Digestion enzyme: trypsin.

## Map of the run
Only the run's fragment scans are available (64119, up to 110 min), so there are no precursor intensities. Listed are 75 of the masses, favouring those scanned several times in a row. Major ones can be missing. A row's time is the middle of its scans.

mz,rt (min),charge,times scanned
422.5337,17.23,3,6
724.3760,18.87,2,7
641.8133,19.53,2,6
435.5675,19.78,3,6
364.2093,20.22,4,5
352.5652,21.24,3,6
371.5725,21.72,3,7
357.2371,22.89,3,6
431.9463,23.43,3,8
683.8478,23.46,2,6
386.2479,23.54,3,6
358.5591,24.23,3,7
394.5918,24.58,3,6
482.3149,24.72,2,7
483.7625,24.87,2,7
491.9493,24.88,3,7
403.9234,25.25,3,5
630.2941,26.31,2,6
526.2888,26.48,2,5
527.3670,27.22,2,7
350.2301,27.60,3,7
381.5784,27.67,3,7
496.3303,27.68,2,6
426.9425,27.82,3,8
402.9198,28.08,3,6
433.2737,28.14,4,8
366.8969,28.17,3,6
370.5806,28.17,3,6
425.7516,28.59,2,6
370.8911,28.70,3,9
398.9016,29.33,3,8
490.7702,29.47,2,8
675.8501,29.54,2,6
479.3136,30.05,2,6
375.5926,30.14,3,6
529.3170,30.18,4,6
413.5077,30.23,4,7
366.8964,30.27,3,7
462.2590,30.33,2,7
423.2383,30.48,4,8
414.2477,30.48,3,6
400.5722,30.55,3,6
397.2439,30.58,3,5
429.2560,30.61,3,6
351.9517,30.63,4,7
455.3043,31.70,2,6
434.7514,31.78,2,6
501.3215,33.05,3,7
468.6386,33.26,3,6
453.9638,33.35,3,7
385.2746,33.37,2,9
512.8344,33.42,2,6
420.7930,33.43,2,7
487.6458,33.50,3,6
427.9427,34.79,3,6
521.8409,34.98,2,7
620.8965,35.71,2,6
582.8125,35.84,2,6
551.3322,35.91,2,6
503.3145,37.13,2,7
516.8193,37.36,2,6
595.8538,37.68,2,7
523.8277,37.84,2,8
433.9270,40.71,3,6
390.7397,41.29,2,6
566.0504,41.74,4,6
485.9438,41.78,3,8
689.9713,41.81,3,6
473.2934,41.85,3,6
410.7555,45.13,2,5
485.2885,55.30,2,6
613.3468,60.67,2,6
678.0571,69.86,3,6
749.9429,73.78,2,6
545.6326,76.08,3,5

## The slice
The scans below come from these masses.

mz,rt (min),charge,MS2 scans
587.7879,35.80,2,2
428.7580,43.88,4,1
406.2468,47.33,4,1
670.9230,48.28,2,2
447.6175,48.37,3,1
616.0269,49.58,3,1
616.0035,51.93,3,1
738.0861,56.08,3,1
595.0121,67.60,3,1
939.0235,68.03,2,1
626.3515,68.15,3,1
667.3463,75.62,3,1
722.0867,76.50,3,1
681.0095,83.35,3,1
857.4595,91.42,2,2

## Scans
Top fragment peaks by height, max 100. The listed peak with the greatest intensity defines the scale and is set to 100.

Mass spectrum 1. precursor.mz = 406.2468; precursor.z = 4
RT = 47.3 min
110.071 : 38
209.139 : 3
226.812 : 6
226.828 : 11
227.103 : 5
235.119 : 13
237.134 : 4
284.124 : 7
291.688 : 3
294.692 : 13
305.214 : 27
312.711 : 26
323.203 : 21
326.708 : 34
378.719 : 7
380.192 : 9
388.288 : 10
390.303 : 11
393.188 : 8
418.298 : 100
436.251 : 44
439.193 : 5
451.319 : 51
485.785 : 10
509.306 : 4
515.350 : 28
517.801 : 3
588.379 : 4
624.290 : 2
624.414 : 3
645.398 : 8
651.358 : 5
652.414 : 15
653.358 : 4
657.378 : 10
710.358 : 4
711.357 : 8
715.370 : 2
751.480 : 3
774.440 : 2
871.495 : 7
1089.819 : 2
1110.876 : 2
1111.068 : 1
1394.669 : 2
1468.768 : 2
Best candidate: [+304.2071]-LPHVPEGHK[+304.2071]
ID confidence: 0.99
Assigned peaks:
418.298 b1
451.319 y1
436.251 y5++
110.071 H immonium
326.708 b3++
515.350 b2
305.214 cleaved tag
323.203 y3++
652.414 b3
235.119 internal-PH
294.692 y2++
390.303 a1
485.785 y6++
645.398 y3
284.124 internal-PEG
871.495 y5
378.719 y4-H2O++
227.103 internal-PE
237.134 internal-HV
588.379 y2
209.139 internal-HV-CO
751.480 b4
624.414 a3
517.801 b7++
774.440 y4

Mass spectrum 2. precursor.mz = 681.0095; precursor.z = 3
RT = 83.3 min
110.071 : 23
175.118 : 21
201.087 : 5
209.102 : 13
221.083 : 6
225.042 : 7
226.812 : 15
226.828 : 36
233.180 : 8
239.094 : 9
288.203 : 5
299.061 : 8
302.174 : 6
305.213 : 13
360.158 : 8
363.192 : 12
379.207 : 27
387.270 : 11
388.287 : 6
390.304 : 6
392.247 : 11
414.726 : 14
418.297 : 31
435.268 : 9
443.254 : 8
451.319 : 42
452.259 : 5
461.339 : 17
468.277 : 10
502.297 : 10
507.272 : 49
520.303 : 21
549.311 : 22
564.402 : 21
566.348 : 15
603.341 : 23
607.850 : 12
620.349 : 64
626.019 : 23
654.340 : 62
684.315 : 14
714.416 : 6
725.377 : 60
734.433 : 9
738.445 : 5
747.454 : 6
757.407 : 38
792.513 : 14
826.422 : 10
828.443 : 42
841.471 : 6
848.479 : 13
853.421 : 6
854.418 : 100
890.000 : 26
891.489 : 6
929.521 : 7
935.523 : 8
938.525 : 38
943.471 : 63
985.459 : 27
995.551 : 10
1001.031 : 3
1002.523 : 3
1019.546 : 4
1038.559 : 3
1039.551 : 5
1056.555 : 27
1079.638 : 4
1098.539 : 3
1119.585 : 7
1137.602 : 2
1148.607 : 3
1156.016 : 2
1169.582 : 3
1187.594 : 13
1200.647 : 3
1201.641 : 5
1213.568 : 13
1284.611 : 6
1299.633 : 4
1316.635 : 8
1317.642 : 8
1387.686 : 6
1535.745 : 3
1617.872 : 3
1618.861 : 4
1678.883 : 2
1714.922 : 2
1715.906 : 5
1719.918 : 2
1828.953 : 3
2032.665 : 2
Best candidate: [+304.2071]-SDFAQ[+0.9840]MLDAHANFLR
ID confidence: 0.99
Assigned peaks:
854.418 b5
620.349 y5
943.471 y8
654.340 b3
725.377 b4
507.272 b2
828.443 y7
757.407 y6
985.459 b6
379.207 y6++
1056.555 y9
110.071 H immonium
549.311 y4
175.118 y1
414.726 y7++
305.213 cleaved tag
1213.568 b8
1187.594 y10
209.102 internal-AH
392.247 b1
826.422 a5
435.268 y3
360.158 internal-MLD
1317.642 y11 isotope
1316.635 y11
1387.686 y12
1284.611 b9
288.203 y2
201.087 internal-AQ[+0.9840]
1098.539 b7
1169.582 y10-H2O

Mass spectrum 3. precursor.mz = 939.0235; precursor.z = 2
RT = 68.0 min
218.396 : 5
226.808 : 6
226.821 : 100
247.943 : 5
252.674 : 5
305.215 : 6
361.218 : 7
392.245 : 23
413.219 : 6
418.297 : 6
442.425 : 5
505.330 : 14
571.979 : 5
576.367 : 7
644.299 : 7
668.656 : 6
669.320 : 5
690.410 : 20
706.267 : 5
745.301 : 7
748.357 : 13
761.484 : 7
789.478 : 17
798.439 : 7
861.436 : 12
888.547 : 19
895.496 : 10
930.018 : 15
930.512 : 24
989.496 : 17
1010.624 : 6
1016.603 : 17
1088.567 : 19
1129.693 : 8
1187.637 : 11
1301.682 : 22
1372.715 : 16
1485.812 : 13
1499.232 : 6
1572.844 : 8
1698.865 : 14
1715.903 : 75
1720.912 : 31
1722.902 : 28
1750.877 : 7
Best candidate: [+304.2071]-SLANVVQLSNGESVR
ID confidence: 0.99
Assigned peaks:
930.512 precursor-NH3++
392.245 b1
1301.682 y12
690.410 b4
1088.567 y10
888.547 b6
989.496 y9
789.478 b5
1016.603 b7
1372.715 y13
930.018 precursor-H2O++
505.330 b2
748.357 y7
1485.812 y14
861.436 y8
1187.637 y11
1129.693 b8
361.218 y3
576.367 b3
644.299 y6-NH3
761.484 a5
305.215 cleaved tag

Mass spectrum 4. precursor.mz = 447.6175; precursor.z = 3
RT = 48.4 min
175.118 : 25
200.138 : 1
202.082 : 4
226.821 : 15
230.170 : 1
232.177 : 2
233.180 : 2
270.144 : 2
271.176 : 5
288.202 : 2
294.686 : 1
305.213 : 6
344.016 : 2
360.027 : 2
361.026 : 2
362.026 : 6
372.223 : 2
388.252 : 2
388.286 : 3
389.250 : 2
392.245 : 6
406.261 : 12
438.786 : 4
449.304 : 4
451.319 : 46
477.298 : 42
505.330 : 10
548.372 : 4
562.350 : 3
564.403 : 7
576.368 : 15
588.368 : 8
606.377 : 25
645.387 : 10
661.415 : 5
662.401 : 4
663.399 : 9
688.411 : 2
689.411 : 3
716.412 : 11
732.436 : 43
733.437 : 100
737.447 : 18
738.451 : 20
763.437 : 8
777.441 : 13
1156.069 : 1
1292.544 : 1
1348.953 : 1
Best candidate: [+304.2071]-TAVSNIK[+304.2071]
ID confidence: 0.99
Assigned peaks:
451.319 y1
477.298 b2
576.368 b3
777.441 b5
406.261 b1
645.387 b4-H2O
663.399 b4
564.403 y2
305.213 cleaved tag
661.415 y3-NH3
449.304 a2
548.372 a3

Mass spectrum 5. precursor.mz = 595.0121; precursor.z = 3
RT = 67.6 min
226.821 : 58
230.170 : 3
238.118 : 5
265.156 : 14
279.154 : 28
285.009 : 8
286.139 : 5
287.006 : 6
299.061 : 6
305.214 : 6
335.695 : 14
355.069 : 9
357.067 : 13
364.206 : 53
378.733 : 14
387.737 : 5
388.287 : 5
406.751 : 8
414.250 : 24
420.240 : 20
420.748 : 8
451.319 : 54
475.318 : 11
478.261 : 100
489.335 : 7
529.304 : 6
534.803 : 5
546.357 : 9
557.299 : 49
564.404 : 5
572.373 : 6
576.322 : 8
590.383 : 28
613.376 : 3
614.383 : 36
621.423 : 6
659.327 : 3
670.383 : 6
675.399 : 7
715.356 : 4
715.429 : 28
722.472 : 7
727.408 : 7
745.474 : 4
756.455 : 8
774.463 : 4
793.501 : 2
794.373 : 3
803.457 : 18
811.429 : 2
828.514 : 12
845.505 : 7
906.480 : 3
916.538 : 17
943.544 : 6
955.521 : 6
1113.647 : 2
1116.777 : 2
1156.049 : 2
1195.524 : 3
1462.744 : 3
Best candidate: [+304.2071]-DHLGLDLTYK[+304.2071]
ID confidence: 0.99
Assigned peaks:
478.261 b6++
451.319 y1
364.206 b4++
557.299 b2
614.383 y2
715.429 y3
279.154 b2++
420.240 b1
335.695 b3++
828.514 y4
576.322 b8-H2O++
420.748 b5++
727.408 b4
670.383 b3
529.304 a2
943.544 y5
955.521 b6
305.214 cleaved tag
534.803 b7++
286.139 internal-GLD
1113.647 y7

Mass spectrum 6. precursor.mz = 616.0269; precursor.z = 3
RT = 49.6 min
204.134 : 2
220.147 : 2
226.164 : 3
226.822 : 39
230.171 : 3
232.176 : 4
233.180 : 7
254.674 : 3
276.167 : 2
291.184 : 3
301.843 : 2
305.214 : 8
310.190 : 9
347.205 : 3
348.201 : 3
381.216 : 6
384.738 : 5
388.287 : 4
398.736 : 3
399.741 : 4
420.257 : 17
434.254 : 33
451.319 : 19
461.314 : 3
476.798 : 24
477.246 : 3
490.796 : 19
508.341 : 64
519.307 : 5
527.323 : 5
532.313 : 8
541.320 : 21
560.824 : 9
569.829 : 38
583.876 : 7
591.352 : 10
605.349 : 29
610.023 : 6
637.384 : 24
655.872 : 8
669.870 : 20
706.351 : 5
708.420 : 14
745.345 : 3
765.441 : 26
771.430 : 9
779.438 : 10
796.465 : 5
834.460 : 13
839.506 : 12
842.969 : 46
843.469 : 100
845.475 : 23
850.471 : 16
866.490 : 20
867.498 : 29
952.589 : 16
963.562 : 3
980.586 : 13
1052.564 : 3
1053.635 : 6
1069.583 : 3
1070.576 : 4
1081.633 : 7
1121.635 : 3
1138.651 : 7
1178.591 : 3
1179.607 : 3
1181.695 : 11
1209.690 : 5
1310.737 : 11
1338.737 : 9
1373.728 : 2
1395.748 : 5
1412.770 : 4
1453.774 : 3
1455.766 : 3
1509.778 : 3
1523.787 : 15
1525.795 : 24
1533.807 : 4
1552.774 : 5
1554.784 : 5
Best candidate: [+304.2071]-RYTAAITGAEGK[+304.2071]
ID confidence: 0.99
Assigned peaks:
508.341 y2
569.829 b8++
434.254 b5++
605.349 b9++
867.498 b5
765.441 y5
637.384 y3
541.320 b7++
866.490 y6
669.870 b10++
451.319 y1
490.796 b6++
850.471 b5-NH3
952.589 a6
708.420 y4
980.586 b6
839.506 a5
1181.695 a9
1310.737 a10
779.438 b4-NH3
560.824 b8-H2O++
310.190 y3-H2O++
1338.737 b10
532.313 b7-H2O++
305.214 cleaved tag
1138.651 b8
1081.633 b7
610.023 precursor-H2O+++
1053.635 a7
796.465 b4
1395.748 b11
1209.690 b9
254.674 y2++
398.736 b4++
963.562 b6-NH3
461.314 b1
226.164 y1++

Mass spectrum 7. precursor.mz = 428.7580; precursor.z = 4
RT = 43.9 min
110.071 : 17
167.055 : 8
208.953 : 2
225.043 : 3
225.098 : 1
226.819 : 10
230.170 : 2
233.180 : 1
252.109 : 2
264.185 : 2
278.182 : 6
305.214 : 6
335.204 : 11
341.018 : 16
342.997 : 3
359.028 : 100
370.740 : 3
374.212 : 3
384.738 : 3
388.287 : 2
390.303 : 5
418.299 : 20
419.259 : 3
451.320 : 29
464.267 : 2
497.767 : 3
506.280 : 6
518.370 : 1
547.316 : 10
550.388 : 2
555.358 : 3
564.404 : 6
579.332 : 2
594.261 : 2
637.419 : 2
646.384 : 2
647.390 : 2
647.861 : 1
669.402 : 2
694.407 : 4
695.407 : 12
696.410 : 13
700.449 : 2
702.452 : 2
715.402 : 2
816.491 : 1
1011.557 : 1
Best candidate: [+304.2071]-IHNVQDHLK[+304.2071]
ID confidence: 0.99
Assigned peaks:
451.320 y1
418.299 b1
110.071 H immonium
335.204 b3++
564.404 y2
278.182 b2++
506.280 b6++
305.214 cleaved tag
390.303 a1
384.738 b4++
555.358 b2
497.767 b6-NH3++
464.267 y5-NH3++
579.332 y7++
669.402 b3
647.861 y8++
1011.557 b6
816.491 y4

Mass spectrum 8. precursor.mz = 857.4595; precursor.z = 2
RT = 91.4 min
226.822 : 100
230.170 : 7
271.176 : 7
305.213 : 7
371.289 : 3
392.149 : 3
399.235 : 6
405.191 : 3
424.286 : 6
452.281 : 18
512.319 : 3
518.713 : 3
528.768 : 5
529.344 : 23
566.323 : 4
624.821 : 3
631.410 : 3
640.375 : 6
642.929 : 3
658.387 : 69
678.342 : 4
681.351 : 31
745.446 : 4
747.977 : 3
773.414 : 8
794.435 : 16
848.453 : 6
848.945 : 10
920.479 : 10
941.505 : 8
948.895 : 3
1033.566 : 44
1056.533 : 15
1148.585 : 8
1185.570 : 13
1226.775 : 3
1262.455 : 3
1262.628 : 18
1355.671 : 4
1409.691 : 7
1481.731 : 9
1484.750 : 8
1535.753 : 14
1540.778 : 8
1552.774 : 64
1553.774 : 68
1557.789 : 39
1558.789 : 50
Best candidate: [+304.2071]-FNDIFDELGALR
ID confidence: 0.99
Assigned peaks:
658.387 y6
1033.566 y9
681.351 b3
529.344 y5
1262.628 y11
452.281 b1
794.435 b4
1056.533 b6
1185.570 b7
920.479 y8
848.945 precursor-NH3++
1148.585 y10
773.414 y7
941.505 b5
271.176 y2-NH3
305.213 cleaved tag
1409.691 b10-NH3
424.286 a1
640.375 y6-H2O
848.453 precursor-H2O++
399.235 y4-NH3
1355.671 b9
566.323 b2
512.319 y5-NH3

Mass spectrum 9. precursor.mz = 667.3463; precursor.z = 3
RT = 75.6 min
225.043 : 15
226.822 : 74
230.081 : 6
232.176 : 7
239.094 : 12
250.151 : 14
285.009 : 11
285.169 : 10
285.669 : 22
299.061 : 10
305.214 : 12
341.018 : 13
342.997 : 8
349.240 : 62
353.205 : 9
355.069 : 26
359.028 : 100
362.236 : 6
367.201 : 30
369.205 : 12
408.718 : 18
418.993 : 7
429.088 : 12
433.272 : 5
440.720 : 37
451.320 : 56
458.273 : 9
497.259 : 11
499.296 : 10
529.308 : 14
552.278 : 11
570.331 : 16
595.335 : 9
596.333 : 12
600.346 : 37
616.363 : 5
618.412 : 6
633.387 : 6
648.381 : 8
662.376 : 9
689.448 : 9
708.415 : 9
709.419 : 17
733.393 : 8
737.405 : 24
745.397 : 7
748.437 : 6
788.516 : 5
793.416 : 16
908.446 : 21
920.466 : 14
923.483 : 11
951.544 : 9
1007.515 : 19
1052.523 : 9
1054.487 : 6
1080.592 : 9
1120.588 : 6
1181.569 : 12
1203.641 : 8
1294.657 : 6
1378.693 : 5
Best candidate: [+304.2071]-GHAYM[+15.9949]LVDQIFTER
ID confidence: 0.99
Assigned peaks:
440.720 b5++
367.201 b4++
285.669 b3++
908.446 y7
1007.515 y8
570.331 b3
793.416 y6
250.151 b2++
305.214 cleaved tag
497.259 b6++
552.278 y4
499.296 b2
733.393 b4
1203.641 y10-CH4SO
362.236 b1
1120.588 y9

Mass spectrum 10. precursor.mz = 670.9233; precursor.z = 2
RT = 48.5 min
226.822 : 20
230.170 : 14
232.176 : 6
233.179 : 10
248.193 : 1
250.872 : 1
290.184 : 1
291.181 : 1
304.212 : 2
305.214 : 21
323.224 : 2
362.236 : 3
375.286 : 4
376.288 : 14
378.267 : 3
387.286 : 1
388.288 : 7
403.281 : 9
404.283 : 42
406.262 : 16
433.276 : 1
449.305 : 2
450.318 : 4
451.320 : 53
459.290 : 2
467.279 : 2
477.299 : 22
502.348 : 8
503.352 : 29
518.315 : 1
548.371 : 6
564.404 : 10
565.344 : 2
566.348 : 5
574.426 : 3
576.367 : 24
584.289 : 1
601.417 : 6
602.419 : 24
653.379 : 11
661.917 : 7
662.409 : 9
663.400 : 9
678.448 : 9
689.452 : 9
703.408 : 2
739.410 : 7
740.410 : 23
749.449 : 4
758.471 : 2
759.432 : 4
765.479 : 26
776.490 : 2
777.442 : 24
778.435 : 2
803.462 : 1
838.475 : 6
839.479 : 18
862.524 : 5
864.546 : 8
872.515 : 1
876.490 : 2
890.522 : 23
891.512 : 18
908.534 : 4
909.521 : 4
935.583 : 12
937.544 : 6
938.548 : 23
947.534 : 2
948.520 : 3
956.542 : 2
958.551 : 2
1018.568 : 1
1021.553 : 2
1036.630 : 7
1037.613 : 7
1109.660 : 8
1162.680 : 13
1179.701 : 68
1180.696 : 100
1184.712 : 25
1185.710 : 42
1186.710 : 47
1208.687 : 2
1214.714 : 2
Same neutral mass as scan 4, in a different charge state and at about the same time. The peaks in common include scan 4's b1, b2, b3, b4, b5, y1 and y2.
Best candidate: [+304.2071]-TAVSNIK[+304.2071]
ID confidence: 0.99
Assigned peaks:
451.320 y1
765.479 y4
576.367 b3
777.442 b5
890.522 b6
477.299 b2
305.214 cleaved tag
406.262 b1
935.583 y6
564.404 y2
662.409 precursor-NH3++
663.400 b4
678.448 y3
864.546 y5
661.917 precursor-H2O++
548.371 a3
759.432 b5-H2O
749.449 a5
378.267 a1
449.305 a2
459.290 b2-H2O
872.515 b6-H2O

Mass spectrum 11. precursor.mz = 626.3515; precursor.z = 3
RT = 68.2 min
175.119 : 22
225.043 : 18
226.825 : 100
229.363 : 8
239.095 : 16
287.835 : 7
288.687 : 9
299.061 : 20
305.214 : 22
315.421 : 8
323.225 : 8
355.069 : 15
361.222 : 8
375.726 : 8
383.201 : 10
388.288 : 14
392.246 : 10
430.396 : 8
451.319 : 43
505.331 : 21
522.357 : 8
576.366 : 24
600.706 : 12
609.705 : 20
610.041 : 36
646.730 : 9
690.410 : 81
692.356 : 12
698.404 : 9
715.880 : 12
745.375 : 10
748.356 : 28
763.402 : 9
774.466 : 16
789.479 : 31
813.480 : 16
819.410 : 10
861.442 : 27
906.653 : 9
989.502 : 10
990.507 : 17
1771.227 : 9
Same neutral mass as scan 3, in a different charge state and at about the same time. Shared peaks include scan 3's b2, b3, b4, b5, y3, y7, y8 and y9.
Best candidate: [+304.2071]-SLANVVQLSNGESVR
ID confidence: 0.99
Assigned peaks:
690.410 b4
789.479 b5
748.356 y7
861.442 y8
576.366 b3
175.119 y1
305.214 cleaved tag
505.331 b2
989.502 y9
392.246 b1
361.222 y3

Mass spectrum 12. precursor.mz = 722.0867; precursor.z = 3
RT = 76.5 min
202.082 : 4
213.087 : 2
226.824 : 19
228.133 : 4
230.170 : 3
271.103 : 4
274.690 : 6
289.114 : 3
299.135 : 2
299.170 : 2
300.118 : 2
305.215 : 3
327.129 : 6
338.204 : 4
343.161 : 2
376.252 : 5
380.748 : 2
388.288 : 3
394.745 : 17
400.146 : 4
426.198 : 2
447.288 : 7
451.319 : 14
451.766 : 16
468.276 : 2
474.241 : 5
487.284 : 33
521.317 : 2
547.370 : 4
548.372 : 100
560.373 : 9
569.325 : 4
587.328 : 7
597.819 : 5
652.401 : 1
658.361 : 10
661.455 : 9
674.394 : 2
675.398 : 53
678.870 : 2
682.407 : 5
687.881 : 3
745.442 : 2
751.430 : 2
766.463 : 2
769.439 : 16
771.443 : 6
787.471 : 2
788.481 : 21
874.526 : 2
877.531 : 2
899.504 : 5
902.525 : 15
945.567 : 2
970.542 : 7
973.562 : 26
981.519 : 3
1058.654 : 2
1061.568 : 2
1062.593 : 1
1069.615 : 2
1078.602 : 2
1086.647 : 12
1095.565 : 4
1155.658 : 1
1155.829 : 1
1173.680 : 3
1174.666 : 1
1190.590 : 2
Best candidate: [+304.2071]-AALDINAISNSEIPK[+304.2071]
ID confidence: 0.99
Assigned peaks:
548.372 y2
675.398 b4
487.284 y6-H2O++
973.562 b7
788.481 b5
902.525 b6
451.319 y1
1086.647 b8
661.455 y3
560.373 b3
447.288 b2
274.690 y2++
376.252 b1
228.133 internal-IN
202.082 internal-SN
271.103 internal-SNS-H2O
305.215 cleaved tag
1173.680 b9
289.114 internal-SNS
1078.602 y7
945.567 a7
343.161 internal-DIN
1069.615 b8-NH3
1058.654 a8
877.531 y5
299.170 internal-INA
874.526 a6
1155.658 b9-H2O
1174.666 y8-NH3
Apparently also in the isolation window: [+304.2071]-YTISPDNVAQLAIGNQR (3+), giving y4 474.241, b2 569.325, y5 587.328, y6 658.361, b3 682.407, b4 769.439, y7 771.443, y8 899.504, y9 970.542, b6 981.519, b7 1095.565

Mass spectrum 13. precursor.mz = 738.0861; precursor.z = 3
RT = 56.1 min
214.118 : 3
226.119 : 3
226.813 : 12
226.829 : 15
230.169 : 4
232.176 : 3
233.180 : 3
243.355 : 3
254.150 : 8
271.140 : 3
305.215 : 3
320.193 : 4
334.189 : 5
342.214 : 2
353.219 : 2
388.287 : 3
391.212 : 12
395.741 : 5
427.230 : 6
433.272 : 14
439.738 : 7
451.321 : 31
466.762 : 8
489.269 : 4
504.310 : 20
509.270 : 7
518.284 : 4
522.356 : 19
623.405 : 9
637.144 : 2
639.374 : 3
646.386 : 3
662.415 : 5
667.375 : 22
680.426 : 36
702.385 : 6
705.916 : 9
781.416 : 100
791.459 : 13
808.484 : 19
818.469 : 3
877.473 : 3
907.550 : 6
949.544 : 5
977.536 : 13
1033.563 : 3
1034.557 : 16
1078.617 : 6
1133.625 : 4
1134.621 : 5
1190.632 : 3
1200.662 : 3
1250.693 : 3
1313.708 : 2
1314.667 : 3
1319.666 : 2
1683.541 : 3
Best candidate: [+304.2071]-QAYNPVGVGNVQGTAK[+304.2071] isolated at M+1
ID confidence: 0.99
Assigned peaks:
781.416 b4
680.426 y4
451.321 y1
667.375 b3
504.310 b2
522.356 y2
808.484 y5
1034.557 b7
433.272 b1
977.536 b6
791.459 y5-NH3
623.405 y3
254.150 internal-PVG
907.550 y6
1078.617 y8
1134.621 b8 isotope
662.415 y4-H2O
949.544 a6
395.741 y5-H2O++
1133.625 b8
305.215 cleaved tag
271.140 internal-VGN
639.374 a3
214.118 internal-NV
353.219 internal-PVGV

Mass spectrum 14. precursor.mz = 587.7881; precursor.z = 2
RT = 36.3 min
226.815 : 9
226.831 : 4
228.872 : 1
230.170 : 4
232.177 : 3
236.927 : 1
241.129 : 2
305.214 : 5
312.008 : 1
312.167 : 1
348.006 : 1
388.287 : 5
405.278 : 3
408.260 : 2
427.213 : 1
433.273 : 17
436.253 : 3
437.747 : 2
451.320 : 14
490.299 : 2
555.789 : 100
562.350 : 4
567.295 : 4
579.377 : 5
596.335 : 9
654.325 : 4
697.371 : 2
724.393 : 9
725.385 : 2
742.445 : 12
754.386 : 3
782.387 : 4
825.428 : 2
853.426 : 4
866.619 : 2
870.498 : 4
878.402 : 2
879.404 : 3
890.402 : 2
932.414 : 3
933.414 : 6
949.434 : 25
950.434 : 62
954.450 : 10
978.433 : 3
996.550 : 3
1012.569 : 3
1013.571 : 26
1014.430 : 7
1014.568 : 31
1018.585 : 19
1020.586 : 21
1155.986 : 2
Best candidate: [+304.2071]-MMSQAM[+15.9949]R
ID confidence: 0.90
Assigned peaks:
555.789 precursor-CH4SO++
305.214 cleaved tag
782.387 b4
654.325 b3
567.295 b2
853.426 b5
436.253 b1
754.386 a4
408.260 a1
825.428 a5

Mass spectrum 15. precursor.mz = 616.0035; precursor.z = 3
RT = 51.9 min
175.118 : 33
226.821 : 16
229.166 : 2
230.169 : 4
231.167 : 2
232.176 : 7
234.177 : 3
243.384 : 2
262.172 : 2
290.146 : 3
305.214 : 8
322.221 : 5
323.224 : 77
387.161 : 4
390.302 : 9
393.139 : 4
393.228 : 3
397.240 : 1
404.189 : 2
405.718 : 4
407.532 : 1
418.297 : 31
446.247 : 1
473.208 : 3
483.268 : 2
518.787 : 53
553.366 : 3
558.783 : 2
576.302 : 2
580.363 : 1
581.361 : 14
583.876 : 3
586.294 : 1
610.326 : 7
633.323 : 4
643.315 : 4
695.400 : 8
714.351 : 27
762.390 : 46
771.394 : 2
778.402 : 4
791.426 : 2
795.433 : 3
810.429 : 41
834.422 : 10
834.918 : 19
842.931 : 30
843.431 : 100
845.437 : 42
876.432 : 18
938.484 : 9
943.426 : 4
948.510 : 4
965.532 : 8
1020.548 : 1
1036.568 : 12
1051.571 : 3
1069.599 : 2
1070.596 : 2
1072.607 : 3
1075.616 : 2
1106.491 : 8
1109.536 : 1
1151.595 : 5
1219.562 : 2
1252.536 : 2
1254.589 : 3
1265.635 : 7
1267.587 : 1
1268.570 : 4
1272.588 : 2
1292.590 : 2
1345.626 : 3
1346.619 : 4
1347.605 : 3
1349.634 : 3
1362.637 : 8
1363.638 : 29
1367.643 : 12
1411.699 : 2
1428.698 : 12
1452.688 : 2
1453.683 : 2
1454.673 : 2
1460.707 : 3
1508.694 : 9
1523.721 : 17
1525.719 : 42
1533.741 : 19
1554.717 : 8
Best candidate: no peptide assigned

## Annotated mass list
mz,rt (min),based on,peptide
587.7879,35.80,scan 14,[+304.2071]-MMSQAM[+15.9949]R
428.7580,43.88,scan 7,[+304.2071]-IHNVQDHLK[+304.2071]
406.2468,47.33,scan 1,[+304.2071]-LPHVPEGHK[+304.2071]
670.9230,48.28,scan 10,[+304.2071]-TAVSNIK[+304.2071]
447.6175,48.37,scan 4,[+304.2071]-TAVSNIK[+304.2071]
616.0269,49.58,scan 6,[+304.2071]-RYTAAITGAEGK[+304.2071]
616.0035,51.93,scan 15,unassigned
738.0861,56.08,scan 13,[+304.2071]-QAYNPVGVGNVQGTAK[+304.2071] isolated at M+1
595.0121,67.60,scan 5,[+304.2071]-DHLGLDLTYK[+304.2071]
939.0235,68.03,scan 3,[+304.2071]-SLANVVQLSNGESVR
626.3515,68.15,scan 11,[+304.2071]-SLANVVQLSNGESVR
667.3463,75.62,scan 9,[+304.2071]-GHAYM[+15.9949]LVDQIFTER
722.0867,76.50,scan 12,[+304.2071]-AALDINAISNSEIPK[+304.2071]
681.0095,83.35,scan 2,[+304.2071]-SDFAQ[+0.9840]MLDAHANFLR
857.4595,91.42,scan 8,[+304.2071]-FNDIFDELGALR